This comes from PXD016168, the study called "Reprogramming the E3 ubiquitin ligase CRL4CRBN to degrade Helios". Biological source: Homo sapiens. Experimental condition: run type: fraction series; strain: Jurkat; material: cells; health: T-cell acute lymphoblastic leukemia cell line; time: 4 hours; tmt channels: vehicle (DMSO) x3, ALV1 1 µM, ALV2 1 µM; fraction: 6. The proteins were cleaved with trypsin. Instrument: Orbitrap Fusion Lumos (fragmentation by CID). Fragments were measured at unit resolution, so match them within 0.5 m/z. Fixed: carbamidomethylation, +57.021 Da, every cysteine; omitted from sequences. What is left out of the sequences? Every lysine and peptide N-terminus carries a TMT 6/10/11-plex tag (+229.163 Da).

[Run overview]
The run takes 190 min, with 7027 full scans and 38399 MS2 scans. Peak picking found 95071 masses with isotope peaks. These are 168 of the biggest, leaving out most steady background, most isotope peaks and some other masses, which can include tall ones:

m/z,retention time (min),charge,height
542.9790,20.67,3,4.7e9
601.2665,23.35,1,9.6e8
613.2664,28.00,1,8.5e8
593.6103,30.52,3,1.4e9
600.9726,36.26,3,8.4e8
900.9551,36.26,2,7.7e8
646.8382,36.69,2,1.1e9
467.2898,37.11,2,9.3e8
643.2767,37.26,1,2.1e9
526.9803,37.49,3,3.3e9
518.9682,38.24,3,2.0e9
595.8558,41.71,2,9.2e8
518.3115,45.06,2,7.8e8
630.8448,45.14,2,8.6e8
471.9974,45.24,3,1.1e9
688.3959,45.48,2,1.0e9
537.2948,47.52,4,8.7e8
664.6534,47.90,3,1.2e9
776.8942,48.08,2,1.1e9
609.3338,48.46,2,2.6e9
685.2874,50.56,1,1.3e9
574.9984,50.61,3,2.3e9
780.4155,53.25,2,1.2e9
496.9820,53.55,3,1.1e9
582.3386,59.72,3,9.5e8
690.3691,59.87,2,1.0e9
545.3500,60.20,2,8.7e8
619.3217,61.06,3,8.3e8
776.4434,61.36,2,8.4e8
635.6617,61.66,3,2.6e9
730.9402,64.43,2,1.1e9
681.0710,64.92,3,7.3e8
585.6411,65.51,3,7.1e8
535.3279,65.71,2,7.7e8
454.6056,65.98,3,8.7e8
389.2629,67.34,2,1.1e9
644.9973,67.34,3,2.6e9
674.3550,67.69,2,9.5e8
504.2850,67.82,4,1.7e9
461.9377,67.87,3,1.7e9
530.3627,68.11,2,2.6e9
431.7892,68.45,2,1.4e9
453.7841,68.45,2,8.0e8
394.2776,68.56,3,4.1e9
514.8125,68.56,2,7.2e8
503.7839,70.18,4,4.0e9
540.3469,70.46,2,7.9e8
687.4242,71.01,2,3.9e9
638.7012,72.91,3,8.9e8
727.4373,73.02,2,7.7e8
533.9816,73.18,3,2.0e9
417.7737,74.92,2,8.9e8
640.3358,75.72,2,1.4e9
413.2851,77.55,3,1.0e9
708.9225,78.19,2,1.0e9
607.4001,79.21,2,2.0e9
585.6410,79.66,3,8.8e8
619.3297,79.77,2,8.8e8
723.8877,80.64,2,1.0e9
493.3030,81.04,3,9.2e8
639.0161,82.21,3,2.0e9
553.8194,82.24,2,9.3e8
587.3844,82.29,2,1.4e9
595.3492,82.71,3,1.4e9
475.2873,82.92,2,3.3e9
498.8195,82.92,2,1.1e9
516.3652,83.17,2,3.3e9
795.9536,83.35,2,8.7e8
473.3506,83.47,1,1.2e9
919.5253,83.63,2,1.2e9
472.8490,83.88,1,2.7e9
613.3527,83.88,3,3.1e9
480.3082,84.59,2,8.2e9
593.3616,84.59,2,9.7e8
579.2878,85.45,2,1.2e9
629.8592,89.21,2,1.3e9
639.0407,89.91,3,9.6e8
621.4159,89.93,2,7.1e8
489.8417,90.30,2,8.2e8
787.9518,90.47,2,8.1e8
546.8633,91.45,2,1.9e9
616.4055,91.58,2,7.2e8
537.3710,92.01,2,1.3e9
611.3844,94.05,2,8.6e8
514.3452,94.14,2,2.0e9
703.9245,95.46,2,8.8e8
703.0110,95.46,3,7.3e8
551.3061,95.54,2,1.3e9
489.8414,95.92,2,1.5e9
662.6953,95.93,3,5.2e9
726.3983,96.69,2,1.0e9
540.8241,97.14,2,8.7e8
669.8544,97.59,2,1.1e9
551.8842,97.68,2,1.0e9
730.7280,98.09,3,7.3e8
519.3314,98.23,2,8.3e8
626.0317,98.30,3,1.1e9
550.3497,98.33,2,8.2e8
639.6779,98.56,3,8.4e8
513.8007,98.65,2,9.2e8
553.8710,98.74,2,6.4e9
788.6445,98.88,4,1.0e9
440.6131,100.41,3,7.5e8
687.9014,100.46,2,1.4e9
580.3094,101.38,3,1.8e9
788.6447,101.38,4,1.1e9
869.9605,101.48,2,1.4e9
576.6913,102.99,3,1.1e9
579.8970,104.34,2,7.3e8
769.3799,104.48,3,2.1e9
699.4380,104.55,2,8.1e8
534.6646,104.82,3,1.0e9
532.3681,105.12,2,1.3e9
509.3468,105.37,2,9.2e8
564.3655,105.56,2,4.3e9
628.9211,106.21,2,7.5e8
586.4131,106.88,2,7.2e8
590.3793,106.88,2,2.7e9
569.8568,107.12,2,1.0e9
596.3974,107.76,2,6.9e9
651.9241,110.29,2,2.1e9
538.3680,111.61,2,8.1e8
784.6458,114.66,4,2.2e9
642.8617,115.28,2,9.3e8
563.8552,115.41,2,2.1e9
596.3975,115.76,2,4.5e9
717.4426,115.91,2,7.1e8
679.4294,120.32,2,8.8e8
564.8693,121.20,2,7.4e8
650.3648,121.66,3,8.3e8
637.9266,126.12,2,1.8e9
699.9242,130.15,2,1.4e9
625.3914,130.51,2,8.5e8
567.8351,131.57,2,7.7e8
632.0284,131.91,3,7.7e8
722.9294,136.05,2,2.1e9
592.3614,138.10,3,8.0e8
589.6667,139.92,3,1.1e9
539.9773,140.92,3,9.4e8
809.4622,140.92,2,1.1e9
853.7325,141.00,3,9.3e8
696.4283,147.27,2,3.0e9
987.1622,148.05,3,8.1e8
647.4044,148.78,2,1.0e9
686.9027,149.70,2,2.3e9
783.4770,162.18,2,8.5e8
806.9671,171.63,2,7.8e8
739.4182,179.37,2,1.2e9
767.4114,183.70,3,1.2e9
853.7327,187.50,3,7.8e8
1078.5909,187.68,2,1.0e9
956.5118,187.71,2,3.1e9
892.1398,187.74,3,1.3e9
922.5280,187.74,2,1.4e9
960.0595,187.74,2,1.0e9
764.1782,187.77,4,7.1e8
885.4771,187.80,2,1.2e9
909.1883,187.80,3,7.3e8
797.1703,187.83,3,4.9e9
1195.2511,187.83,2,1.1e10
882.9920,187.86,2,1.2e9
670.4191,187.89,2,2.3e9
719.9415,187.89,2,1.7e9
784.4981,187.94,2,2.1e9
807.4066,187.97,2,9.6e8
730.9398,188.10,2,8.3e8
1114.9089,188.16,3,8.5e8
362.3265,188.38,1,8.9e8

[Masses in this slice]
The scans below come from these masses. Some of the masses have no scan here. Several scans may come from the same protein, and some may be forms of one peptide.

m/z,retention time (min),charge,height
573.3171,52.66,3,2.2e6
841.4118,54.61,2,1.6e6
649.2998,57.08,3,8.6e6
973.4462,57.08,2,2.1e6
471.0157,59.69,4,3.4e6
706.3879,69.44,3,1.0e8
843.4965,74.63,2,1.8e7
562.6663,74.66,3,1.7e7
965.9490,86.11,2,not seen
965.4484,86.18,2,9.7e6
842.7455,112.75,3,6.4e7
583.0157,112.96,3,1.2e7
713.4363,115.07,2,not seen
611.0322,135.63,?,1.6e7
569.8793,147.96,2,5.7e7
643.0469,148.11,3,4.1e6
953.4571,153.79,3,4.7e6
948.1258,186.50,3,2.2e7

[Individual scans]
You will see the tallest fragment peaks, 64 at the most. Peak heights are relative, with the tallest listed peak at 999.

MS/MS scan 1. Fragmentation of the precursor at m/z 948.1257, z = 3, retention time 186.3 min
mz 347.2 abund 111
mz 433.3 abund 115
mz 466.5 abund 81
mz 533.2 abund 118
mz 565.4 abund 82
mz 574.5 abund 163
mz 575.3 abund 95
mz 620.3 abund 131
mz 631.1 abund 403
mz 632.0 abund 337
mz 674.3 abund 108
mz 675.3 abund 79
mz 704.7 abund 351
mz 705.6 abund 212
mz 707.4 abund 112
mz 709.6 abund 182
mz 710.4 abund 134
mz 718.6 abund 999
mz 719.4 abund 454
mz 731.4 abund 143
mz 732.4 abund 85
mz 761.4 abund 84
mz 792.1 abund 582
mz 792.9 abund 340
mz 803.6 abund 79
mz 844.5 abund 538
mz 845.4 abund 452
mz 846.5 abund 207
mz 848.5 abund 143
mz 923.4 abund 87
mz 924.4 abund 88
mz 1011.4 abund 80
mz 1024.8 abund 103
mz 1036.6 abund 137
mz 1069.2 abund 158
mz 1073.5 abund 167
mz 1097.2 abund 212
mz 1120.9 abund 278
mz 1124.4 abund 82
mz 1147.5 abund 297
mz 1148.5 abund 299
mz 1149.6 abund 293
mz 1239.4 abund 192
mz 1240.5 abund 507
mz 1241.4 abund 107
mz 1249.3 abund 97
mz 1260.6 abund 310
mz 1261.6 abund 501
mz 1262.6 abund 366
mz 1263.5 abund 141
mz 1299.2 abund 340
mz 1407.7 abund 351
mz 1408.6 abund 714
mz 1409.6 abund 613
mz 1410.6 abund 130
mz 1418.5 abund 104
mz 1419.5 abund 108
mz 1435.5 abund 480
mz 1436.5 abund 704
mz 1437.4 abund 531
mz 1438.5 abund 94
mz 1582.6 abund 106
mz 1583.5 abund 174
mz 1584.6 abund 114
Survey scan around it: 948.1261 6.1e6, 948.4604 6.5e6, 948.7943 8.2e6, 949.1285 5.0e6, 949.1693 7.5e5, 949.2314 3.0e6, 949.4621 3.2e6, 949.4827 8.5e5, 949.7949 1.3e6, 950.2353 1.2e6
Interpreted peaks:
mz,ion
718.6,y14++
792.1,y15++
844.5,b6
1435.5,y14
1407.7,b11
1260.6,b10
1147.5,b9
1239.4,y12
731.4,b5
848.5,y16++
620.3,y6
533.2,y5
707.4,y7
347.2,y3
674.3,b4
1582.6,y15
923.4,y9
732.4,b5 isotope
1124.4,y11
466.5,b7++
Leading candidate: AELMGISTDIFPVDNSDTSSSVDGR
Chance of being right: 99%
Protein: PHD finger protein 14 (PHF14, O94880)

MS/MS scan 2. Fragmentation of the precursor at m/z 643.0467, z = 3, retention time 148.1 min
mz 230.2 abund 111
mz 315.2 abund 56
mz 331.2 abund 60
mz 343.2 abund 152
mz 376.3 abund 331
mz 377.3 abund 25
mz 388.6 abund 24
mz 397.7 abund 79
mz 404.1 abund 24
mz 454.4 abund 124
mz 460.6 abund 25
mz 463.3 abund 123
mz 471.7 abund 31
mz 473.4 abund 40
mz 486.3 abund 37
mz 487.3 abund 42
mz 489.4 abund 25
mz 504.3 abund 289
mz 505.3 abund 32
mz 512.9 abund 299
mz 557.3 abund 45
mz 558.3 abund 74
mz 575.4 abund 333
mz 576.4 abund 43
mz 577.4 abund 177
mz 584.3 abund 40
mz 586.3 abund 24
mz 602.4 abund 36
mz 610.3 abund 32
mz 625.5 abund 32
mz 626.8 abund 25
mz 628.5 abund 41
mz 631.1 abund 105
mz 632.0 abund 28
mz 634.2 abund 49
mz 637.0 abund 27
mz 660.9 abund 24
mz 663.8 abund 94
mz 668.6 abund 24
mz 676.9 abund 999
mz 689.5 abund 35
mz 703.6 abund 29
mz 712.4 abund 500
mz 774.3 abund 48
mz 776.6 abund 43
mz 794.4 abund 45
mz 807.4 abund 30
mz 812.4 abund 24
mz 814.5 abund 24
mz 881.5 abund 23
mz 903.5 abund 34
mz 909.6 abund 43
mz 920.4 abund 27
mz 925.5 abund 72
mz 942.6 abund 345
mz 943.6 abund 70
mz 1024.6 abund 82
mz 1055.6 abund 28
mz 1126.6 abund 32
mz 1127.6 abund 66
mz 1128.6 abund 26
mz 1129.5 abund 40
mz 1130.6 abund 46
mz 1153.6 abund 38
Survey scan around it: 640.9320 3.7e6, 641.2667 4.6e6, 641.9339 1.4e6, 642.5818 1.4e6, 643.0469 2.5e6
Interpreted peaks:
mz,ion
676.9,b11++
712.4,b12++
575.4,y3
376.3,y1
512.9,b8++
504.3,y2
577.4,b9++
454.4,b7-H2O++
463.3,b7++
1024.6,b8
925.5,b7
331.2,b1
794.4,b6-H2O
557.3,y3-H2O
776.6,b13++
576.4,y3 isotope
487.3,y2-NH3
1153.6,b9
486.3,y2-H2O
903.5,y6
505.3,y2 isotope
377.3,y1 isotope
812.4,b6
Leading candidate: TPPLSSLVEQAAQK
Chance of being right: 99%
Protein: Zinc finger FYVE domain-containing protein 26 (ZFYVE26, Q68DK2)

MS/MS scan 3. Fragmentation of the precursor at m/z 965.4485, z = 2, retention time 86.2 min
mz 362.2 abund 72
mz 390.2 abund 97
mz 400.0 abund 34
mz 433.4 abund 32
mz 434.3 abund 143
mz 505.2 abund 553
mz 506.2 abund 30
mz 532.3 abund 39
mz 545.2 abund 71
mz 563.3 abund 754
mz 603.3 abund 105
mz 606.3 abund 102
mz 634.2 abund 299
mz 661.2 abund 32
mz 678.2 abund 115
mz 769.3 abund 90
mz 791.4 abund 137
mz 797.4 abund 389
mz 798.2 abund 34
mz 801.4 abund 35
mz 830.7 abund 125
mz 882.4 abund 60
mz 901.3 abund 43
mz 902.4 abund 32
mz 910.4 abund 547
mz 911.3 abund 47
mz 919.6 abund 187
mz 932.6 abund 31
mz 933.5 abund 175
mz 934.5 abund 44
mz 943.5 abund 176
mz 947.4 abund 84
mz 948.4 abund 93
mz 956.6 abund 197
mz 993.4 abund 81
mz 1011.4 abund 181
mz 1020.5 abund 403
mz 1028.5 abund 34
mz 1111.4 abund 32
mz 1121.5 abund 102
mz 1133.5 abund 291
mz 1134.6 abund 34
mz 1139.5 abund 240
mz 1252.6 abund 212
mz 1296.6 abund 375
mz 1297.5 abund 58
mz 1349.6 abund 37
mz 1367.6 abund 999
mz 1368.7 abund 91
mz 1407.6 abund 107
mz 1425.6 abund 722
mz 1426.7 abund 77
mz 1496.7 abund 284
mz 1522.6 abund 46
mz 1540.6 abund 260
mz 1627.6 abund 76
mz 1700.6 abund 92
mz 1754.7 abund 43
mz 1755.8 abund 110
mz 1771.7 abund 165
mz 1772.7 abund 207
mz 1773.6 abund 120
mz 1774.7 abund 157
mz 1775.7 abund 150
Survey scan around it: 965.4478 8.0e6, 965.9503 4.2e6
Interpreted peaks:
mz,ion
1367.6,b9
563.3,y4
1425.6,y11
505.2,b2
910.4,b5
1020.5,y8
797.4,b4
1296.6,y10
634.2,b3
1133.5,y9
1496.7,b10
1540.6,y12
1139.5,b7
1252.6,b8
956.6,parent-H2O++
919.6,y7
1011.4,b6
434.3,y3
791.4,y6
678.2,y5
1755.8,b12
1407.6,y11-H2O
1121.5,b7-H2O
606.3,a3
390.2,b1
1368.7,b9 isotope
769.3,a4
993.4,b6-H2O
1426.7,y11 isotope
1627.6,b11
362.2,a1
545.2,y4-H2O
882.4,a5
1297.5,y10 isotope
911.3,b5 isotope
1522.6,y12-H2O
901.3,y7-H2O
1349.6,b9-H2O
1134.6,y9 isotope
798.2,b4 isotope
661.2,y5-NH3
1111.4,a7
506.2,b2 isotope
Leading candidate: CDEYITQLDEMQR
Chance of being right: 99%
Protein: Protein bicaudal D homolog 2 (BICD2, Q8TD16)

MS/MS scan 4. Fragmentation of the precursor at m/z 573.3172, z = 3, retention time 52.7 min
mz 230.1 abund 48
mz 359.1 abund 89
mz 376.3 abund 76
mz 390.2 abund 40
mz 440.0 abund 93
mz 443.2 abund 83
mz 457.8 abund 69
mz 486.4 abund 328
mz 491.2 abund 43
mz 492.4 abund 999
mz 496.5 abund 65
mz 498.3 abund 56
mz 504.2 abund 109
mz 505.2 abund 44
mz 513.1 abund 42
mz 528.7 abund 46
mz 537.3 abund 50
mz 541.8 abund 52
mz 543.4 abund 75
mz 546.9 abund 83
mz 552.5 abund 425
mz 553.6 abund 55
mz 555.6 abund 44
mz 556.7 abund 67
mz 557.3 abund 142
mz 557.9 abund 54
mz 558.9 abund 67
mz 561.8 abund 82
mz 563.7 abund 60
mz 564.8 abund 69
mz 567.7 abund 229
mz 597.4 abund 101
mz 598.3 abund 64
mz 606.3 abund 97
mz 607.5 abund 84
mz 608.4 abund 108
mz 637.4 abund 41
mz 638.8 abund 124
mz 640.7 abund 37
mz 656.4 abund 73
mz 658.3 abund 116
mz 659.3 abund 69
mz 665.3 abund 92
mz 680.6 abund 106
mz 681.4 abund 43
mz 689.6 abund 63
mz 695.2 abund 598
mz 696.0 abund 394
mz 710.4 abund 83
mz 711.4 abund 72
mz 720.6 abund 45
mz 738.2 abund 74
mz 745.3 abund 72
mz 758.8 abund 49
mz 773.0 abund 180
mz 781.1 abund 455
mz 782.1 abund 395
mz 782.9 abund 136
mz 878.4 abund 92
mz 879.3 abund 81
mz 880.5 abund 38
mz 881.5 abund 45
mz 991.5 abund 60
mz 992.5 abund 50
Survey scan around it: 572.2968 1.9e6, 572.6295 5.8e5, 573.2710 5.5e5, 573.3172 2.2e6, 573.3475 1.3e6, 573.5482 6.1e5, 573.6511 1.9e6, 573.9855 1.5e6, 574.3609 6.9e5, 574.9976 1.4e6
Interpreted peaks:
mz,ion
552.5,b8++
567.7,parent-H2O+++
658.3,b4
504.2,b2
680.6,b10++
597.4,y5-NH3
440.0,b6++
665.3,y12++
878.4,b6
359.1,y3
710.4,y6-NH3
991.5,b7
498.3,y4-NH3
505.2,b2 isotope
390.2,b1
Leading candidate: CNPGYGLLVRPSR
Chance of being right: 99%
Protein: Kinesin-like protein KIF13B (KIF13B, Q9NQT8)

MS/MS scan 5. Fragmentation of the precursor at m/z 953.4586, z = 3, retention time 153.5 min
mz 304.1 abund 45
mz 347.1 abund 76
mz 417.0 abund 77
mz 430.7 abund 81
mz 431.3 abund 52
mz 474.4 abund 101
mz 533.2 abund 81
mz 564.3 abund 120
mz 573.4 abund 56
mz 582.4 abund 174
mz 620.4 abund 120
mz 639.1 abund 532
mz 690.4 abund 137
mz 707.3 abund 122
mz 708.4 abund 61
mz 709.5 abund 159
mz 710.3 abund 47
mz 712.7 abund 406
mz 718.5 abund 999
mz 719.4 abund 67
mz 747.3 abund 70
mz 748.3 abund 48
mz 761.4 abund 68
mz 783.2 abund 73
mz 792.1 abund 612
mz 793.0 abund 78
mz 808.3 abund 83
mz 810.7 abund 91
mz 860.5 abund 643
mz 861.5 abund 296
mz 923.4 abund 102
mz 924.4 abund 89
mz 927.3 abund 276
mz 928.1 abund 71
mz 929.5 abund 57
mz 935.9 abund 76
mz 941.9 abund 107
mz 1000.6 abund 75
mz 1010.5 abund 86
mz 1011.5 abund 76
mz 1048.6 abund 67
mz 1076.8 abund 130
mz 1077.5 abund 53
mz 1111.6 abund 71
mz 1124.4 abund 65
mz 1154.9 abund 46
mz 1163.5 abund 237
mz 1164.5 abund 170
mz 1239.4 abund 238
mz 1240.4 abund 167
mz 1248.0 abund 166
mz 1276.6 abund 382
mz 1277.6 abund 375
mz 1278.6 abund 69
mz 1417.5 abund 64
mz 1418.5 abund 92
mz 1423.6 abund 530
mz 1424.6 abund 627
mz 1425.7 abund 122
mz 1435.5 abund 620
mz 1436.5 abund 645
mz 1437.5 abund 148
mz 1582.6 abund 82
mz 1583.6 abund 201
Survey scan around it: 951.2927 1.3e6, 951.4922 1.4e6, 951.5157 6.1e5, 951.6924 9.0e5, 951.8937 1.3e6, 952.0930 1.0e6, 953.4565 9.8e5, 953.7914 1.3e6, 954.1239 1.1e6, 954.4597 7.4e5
Against scan 1, the neutral mass is about 16.00 Da heavier. Shared peaks include that scan's y7, y9, y11, y12, y14, y14++, y15 and y15++. Shifted by that mass, divided by the ion's charge: that scan's b4 to 690.4, b5 to 747.3, b6 to 860.5, b7++ to 474.4, b9 to 1163.5.
Interpreted peaks:
mz,ion
718.5,y14++
1436.5,y14 isotope
860.5,b6
1435.5,y14
792.1,y15++
1423.6,b11
1276.6,b10
1277.6,b10 isotope
861.5,b6 isotope
1239.4,y12
1163.5,b9
582.4,b9++
1164.5,b9 isotope
1240.4,y12 isotope
1248.0,b22-H2O++ or b22-NH3++
690.4,b4
707.3,y7
620.4,y12++ or y6
923.4,y9
474.4,b7++
1418.5,y14-NH3
810.7,b13++
1010.5,y10
808.3,y8
1582.6,y15
430.7,b6++
533.2,y5
347.1,y3
747.3,b5
1048.6,b8
1124.4,y11
1417.5,y14-H2O
708.4,y7 isotope
929.5,b7-H2O
Leading candidate: AELM(ox)GISTDIFPVDNSDTSSSVDGR
Chance of being right: 99%
Protein: PHD finger protein 14 (PHF14, O94880)

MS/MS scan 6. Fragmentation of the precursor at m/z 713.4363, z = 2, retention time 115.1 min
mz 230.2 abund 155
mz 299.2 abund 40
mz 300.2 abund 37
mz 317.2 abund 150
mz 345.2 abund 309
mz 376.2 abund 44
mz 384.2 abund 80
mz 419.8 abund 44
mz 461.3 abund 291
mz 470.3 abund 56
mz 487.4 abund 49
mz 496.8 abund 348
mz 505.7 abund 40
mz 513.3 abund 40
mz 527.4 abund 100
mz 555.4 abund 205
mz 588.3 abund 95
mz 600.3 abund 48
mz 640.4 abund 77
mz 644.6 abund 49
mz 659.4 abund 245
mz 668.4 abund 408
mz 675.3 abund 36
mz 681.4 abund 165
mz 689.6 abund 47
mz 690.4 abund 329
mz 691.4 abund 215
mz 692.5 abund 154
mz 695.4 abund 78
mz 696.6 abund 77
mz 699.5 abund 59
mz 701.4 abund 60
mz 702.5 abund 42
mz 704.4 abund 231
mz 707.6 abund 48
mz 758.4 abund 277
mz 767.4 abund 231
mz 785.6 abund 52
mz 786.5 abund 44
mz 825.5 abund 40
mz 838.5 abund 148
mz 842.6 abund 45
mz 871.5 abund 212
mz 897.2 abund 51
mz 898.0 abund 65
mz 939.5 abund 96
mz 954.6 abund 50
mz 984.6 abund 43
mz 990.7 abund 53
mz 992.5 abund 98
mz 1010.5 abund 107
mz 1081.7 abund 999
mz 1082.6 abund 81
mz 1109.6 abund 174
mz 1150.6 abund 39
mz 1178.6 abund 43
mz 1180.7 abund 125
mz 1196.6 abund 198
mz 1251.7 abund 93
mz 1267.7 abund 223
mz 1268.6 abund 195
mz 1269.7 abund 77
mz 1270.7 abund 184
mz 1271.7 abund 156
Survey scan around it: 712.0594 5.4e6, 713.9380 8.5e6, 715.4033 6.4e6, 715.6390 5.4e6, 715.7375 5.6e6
Interpreted peaks:
mz,ion
1081.7,y11
668.4,b4
345.2,b1
758.4,y8
659.4,y7
704.4,parent-H2O++
767.4,b5
871.5,y9
555.4,b3
1109.6,b9
317.2,y3 or a1
838.5,b6
1180.7,b10
1010.5,b8
527.4,a3
992.5,b8-H2O
939.5,b7
588.3,y6
1251.7,b11
1082.6,y11 isotope
640.4,a4
470.3,y5-NH3
487.4,y5
984.6,y10
299.2,y3-H2O
Leading candidate: S(fo)PILVATAVAAR
Chance of being right: 90%
Protein: ATP-dependent RNA helicase DDX3X (DDX3X, O00571) (or a close relative)

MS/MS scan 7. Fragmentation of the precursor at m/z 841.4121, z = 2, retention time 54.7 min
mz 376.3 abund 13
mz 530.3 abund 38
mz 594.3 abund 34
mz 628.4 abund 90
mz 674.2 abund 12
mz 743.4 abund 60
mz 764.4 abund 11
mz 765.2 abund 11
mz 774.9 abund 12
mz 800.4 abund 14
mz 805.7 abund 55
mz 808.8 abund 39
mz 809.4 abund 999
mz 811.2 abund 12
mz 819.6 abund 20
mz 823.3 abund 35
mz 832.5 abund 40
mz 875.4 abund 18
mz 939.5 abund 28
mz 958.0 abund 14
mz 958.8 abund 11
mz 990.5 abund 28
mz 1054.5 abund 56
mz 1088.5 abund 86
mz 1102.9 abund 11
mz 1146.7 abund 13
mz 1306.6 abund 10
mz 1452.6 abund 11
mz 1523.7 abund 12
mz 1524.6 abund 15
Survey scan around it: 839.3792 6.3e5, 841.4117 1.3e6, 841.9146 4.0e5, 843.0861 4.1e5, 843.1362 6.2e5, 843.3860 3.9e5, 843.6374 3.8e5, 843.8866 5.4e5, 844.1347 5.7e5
Interpreted peaks:
mz,ion
628.4,b3
1088.5,b7
743.4,b4
1054.5,y7
832.5,parent-H2O++
594.3,y3
939.5,y6
376.3,y1
1306.6,b9
Leading candidate: PWDDETDM(ox)AK
Chance of being right: 75%
Lower-ranked matches: something else 25%
Protein: Elongation factor 1-beta (EEF1B2, P24534), if the peptide is right

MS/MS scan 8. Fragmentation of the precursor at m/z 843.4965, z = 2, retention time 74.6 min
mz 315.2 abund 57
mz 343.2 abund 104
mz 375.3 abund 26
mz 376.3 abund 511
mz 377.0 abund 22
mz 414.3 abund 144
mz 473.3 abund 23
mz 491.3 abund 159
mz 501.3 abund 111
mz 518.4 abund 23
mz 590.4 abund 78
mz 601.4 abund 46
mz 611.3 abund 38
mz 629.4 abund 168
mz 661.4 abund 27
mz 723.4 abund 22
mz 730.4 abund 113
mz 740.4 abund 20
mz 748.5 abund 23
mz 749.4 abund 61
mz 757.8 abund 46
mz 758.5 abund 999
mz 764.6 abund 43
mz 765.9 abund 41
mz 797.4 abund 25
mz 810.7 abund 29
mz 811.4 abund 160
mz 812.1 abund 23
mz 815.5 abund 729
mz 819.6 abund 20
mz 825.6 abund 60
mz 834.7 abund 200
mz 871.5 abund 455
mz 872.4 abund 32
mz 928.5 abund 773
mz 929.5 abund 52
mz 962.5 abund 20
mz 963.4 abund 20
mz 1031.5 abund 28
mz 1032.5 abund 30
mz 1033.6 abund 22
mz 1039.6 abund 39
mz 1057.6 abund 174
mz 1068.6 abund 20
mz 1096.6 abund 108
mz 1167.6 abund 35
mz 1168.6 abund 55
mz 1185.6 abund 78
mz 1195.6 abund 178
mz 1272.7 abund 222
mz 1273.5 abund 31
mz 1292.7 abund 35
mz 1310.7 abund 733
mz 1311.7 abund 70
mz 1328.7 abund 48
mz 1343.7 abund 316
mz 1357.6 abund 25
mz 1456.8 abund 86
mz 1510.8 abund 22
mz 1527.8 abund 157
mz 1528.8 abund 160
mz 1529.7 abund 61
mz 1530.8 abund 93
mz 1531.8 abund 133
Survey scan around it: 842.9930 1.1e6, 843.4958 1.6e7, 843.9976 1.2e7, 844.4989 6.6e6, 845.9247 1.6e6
Interpreted peaks:
mz,ion
758.5,y5
928.5,y7
1310.7,b11
815.5,y6
376.3,y1
871.5,b6
1343.7,y11
1272.7,y10
834.7,parent-H2O++
1195.6,b10
1057.6,y8
629.4,b4
491.3,y2
414.3,b2
730.4,a5
501.3,b3
1096.6,b9
343.2,b1
590.4,y3
1185.6,y9
1311.7,b11 isotope
315.2,a1
1168.6,y9-NH3
929.5,y7 isotope
601.4,a4
1039.6,y8-H2O
611.3,b4-H2O
1292.7,b11-H2O
1167.6,y9-H2O
872.4,b6 isotope
1273.5,y10 isotope
661.4,y4
797.4,y6-H2O
1068.6,a9
Leading candidate: IASQELGPAVDK
Chance of being right: 99%
Protein: Protein bicaudal D homolog 2 (BICD2, Q8TD16)

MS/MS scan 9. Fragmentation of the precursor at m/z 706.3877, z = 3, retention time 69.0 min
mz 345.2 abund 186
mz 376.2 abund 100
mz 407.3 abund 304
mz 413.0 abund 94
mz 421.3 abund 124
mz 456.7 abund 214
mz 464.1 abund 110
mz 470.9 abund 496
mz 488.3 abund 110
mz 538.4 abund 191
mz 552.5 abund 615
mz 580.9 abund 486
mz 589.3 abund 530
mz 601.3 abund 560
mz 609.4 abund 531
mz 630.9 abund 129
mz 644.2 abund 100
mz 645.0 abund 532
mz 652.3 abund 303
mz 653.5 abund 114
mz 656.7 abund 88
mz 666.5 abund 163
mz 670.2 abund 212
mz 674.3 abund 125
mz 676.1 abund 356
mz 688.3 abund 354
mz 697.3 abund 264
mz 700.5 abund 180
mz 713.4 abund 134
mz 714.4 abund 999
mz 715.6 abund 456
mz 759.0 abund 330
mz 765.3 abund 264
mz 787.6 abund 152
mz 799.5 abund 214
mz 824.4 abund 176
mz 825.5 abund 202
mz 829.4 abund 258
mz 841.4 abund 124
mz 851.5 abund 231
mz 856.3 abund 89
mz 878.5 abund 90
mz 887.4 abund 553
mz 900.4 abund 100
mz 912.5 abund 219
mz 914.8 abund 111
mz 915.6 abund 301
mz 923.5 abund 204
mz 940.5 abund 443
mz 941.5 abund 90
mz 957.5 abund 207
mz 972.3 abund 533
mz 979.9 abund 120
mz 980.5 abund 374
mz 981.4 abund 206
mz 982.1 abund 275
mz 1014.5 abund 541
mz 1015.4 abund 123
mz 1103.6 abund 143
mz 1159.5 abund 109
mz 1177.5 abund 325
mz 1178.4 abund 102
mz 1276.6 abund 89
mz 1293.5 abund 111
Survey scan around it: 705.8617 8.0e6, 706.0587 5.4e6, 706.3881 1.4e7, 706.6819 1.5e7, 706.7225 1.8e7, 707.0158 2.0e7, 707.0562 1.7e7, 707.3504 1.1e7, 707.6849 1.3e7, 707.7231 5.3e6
Interpreted peaks:
mz,ion
714.4,y6
552.5,b7++
601.3,y5
1014.5,y10
972.3,b16++
645.0,b10++
609.4,b9++
589.3,y11++
470.9,b6++
580.9,b8++
940.5,b6
688.3,y13++
759.0,b12++
1177.5,y11
915.6,b15++
697.3,y6-NH3
829.4,y7
851.5,b14++
912.5,a6
957.5,y9
923.5,b6-NH3
700.5,parent-H2O+++
824.4,b5-NH3
787.6,b13++
1103.6,b7
841.4,b5
421.3,b5++
1015.4,y10 isotope
1159.5,y11-H2O
1178.4,y11 isotope
900.4,y8
941.5,b6 isotope
1276.6,y12
Leading candidate: VRPCVVYGGADIGQQIR
Chance of being right: 99%
Protein: ATP-dependent RNA helicase DDX3X (DDX3X, O00571) (or a close relative)

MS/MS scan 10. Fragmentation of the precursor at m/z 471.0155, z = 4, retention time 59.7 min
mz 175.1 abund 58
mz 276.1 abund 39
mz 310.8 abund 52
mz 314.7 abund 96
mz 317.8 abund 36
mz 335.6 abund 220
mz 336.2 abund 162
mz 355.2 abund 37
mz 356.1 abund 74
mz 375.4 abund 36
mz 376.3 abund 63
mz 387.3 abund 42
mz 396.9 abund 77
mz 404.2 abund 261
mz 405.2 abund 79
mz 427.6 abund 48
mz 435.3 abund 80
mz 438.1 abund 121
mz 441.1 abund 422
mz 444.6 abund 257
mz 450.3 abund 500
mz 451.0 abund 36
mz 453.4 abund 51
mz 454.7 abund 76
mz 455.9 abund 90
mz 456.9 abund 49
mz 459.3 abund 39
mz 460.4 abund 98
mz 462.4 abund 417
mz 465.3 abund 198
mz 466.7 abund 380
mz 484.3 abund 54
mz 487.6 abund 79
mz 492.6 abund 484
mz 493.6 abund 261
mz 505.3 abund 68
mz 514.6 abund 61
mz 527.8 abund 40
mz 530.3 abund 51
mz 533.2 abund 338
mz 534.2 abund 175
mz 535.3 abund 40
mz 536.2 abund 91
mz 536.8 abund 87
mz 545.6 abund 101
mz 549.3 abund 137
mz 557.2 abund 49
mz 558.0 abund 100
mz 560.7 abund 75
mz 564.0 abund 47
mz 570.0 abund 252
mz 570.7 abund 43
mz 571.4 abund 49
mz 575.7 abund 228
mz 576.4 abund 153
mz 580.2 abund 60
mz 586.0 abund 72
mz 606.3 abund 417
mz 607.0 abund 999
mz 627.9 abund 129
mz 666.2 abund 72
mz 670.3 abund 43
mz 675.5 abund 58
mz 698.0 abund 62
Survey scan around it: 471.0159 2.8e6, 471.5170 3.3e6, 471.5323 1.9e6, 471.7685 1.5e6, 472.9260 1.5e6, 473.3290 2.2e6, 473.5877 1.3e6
Interpreted peaks:
mz,ion
492.6,b6++
606.3,b8++
466.7,parent-H2O++++
533.2,y4
404.2,y3
335.6,y5++
549.3,b7++
314.7,b3++
536.2,b11+++
405.2,y3 isotope
175.1,y1
670.3,y5
570.7,y9++
276.1,y2
Leading candidate: RLELLELDHEQTR
Chance of being right: 99%
Protein: Protein bicaudal D homolog 2 (BICD2, Q8TD16)

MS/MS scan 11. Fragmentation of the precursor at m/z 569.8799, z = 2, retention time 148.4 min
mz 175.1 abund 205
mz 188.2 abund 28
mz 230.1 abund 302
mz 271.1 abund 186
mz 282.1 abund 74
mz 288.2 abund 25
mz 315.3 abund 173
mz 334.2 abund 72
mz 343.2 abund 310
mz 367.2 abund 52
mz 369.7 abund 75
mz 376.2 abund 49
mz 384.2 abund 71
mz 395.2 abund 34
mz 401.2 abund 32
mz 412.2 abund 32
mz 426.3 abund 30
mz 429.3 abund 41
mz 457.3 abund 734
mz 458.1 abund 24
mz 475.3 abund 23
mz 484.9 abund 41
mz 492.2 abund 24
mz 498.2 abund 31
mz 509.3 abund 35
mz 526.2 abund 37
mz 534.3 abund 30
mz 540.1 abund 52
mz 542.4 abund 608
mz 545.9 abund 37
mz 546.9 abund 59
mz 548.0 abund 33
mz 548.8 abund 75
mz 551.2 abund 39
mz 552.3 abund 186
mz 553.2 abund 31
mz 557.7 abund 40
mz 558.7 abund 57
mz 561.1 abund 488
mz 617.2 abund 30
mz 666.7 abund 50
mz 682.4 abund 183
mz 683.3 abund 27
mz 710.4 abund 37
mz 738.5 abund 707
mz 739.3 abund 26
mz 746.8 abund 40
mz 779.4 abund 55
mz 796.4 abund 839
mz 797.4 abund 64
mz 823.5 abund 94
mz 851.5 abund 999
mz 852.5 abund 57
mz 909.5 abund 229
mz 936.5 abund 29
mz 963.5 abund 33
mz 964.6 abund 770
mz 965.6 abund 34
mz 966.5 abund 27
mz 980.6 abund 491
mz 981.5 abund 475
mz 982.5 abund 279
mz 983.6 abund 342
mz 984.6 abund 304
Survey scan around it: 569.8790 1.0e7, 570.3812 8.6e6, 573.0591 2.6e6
Interpreted peaks:
mz,ion
851.5,b6
796.4,y7
964.6,b7
457.3,b2
738.5,b5
542.4,a3
561.1,parent-H2O++
343.2,b1
175.1,y1
552.3,b3-H2O or y5-NH3
271.1,y2-NH3
682.4,y6
315.3,a1
823.5,a6
384.2,y3-NH3
797.4,y7 isotope
852.5,b6 isotope
779.4,y7-NH3
429.3,a2
710.4,a5
965.6,b7 isotope
401.2,y3
683.3,y6 isotope
739.3,b5 isotope
288.2,y2
Leading candidate: LNIPAILR
Chance of being right: 95%
Protein: PHD finger protein 14 (PHF14, O94880)

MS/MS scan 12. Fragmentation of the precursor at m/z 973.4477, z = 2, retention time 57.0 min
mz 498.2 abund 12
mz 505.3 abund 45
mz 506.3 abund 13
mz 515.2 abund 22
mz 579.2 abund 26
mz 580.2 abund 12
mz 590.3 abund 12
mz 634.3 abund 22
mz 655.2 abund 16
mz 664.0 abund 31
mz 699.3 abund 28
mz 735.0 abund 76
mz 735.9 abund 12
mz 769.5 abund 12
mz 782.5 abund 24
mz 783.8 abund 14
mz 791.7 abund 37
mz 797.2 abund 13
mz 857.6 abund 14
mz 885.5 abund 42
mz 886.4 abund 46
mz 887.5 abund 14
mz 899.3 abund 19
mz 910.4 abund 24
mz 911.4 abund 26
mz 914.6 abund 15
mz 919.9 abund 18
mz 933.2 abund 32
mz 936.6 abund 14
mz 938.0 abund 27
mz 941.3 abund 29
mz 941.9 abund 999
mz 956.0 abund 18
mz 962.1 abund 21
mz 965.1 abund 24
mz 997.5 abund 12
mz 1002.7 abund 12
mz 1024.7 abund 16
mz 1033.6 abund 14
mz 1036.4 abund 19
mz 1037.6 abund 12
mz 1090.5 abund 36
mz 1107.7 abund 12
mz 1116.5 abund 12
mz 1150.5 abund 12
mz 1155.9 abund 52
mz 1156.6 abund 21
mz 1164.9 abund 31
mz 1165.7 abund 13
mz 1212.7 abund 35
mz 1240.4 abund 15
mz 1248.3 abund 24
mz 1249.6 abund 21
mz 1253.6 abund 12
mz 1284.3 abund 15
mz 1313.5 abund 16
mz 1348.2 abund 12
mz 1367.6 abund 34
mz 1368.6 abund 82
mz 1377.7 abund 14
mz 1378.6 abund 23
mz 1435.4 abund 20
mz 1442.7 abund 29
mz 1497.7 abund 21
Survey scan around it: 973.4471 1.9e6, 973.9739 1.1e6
Compared with scan 3, the neutral mass is about 16.00 Da heavier. Recurring here: that scan's b2, b3, b5 and b9. Shifted by that mass: that scan's y4 to 579.2.
Interpreted peaks:
mz,ion
505.3,b2
1367.6,b9
579.2,y4
910.4,b5
634.3,b3
506.3,b2 isotope
580.2,y4 isotope
Leading candidate: CDEYITQLDEM(ox)QR
Chance of being right: 90%
Protein: Protein bicaudal D homolog 2 (BICD2, Q8TD16)

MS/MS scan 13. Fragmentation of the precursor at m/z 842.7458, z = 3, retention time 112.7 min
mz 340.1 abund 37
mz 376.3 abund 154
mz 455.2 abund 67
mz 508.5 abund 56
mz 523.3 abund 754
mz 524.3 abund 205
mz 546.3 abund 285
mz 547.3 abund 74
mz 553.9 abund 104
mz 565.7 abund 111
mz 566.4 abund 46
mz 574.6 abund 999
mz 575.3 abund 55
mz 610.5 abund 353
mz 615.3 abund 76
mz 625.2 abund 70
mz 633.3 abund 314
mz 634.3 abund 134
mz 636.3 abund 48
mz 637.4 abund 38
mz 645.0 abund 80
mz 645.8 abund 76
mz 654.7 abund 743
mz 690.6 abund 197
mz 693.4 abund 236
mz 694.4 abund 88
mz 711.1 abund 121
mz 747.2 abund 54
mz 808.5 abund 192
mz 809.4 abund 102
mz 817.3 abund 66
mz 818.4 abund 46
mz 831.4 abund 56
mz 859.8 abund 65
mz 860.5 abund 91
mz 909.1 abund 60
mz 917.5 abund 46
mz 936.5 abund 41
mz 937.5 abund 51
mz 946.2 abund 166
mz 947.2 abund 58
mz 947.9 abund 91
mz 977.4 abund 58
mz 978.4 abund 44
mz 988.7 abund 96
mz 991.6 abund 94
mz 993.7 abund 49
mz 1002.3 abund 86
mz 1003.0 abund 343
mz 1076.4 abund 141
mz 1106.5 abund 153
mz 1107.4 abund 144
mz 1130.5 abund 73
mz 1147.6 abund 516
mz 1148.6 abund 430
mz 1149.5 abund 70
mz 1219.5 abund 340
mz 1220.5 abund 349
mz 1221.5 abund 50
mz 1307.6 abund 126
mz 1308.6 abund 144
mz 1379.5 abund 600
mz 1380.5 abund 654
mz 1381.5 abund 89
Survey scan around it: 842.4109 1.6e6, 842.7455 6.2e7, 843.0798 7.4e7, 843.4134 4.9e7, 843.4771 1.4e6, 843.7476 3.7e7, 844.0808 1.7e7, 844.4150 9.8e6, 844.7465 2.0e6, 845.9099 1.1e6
Interpreted peaks:
mz,ion
574.6,y8++
523.3,y2
654.7,y9++
1379.5,b10
1147.6,y8
1148.6,y8 isotope
610.5,b9++
1219.5,b9
633.3,b4
546.3,b3
693.4,y4
524.3,y2 isotope
690.6,b10++
808.5,y5
946.2,b15++
376.3,y1
1106.5,b8
1076.4,b17++
634.3,b4 isotope
1307.6,y9
711.1,y10++
553.9,b8++
809.4,y5 isotope
947.9,y14++
694.4,y4 isotope
1002.3,b16++
615.3,b4-H2O
547.3,b3 isotope
1130.5,y8-NH3
817.3,b6
859.8,b13++
977.4,b7
636.3,y3
917.5,b14++
978.4,b7 isotope
936.5,y6
Leading candidate: CGVSPSCELCPNQDGIFK
Chance of being right: 99%
Protein: PHD finger protein 14 (PHF14, O94880)

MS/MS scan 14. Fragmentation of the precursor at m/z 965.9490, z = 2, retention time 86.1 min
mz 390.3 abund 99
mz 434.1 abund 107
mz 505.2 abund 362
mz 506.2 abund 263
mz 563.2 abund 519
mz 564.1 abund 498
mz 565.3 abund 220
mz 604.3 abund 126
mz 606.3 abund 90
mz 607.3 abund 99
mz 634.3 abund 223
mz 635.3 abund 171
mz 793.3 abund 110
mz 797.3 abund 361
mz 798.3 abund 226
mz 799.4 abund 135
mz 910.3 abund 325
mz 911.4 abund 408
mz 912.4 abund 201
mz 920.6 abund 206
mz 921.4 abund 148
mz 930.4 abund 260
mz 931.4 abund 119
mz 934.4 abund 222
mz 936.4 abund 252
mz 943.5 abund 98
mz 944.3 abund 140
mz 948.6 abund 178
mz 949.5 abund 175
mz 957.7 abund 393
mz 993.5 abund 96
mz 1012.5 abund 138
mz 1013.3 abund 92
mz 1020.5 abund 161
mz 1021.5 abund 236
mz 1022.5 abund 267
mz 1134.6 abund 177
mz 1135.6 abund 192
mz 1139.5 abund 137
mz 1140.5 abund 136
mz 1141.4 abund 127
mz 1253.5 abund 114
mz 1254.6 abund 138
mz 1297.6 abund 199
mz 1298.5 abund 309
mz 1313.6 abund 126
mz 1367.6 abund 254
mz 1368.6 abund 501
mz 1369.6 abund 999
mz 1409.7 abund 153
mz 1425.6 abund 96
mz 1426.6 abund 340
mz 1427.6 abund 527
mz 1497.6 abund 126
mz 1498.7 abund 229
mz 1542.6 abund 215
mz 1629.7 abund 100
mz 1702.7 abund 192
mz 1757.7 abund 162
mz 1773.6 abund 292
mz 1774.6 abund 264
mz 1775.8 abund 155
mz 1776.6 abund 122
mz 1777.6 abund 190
Compared with scan 3, the neutral mass is about 1.00 Da heavier. Recurring here: scan 3's b1, b2, b3, b4, b5, y3 and y4.
Interpreted peaks:
mz,ion
563.2,y4
1368.6,b9
505.2,b2
797.3,b4
1426.6,y11
910.3,b5
1021.5,y8
798.3,b4 isotope
634.3,b3
1297.6,y10
1134.6,y9
1497.6,b10
1253.5,b8
434.1,y3
390.3,b1
606.3,a3
Leading candidate: CDEYITQ(deam)LDEMQR
Chance of being right: 90%
Protein: Protein bicaudal D homolog 2 (BICD2, Q8TD16)

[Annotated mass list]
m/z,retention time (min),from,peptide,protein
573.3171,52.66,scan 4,CNPGYGLLVRPSR,KIF13B
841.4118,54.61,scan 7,PWDDETDM(ox)AK (uncertain),"EEF1B2, if the peptide is right"
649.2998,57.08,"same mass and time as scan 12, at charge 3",CDEYITQLDEM(ox)QR,BICD2
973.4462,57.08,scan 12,CDEYITQLDEM(ox)QR,BICD2
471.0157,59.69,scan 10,RLELLELDHEQTR,BICD2
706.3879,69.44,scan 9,VRPCVVYGGADIGQQIR,DDX3X (or a close relative)
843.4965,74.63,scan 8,IASQELGPAVDK,BICD2
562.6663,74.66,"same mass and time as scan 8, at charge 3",IASQELGPAVDK,BICD2
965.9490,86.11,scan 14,CDEYITQ(deam)LDEMQR,BICD2
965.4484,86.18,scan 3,CDEYITQLDEMQR,BICD2
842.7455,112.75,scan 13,CGVSPSCELCPNQDGIFK,PHF14
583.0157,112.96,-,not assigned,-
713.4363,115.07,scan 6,S(fo)PILVATAVAAR,DDX3X (or a close relative)
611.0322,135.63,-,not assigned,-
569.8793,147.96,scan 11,LNIPAILR,PHF14
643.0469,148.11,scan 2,TPPLSSLVEQAAQK,ZFYVE26
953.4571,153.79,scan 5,AELM(ox)GISTDIFPVDNSDTSSSVDGR,PHF14
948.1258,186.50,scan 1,AELMGISTDIFPVDNSDTSSSVDGR,PHF14

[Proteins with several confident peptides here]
- Scans 1, 5, 11 and 13: 3 peptides of PHD finger protein 14 (PHF14, O94880). These scans cover residues 379-396, 583-607 and 694-701 of its 948 residues.
- Scans 3, 8, 10, 12 and 14: 3 peptides of Protein bicaudal D homolog 2 (BICD2, Q8TD16). These scans cover residues 656-667, 754-766 and 795-807 of its 824 residues.
- Scans 6 and 9: 2 peptides of ATP-dependent RNA helicase DDX3X (DDX3X, O00571). These scans cover residues 295-311 and 492-503 of its 662 residues. Each could also come from a close relative.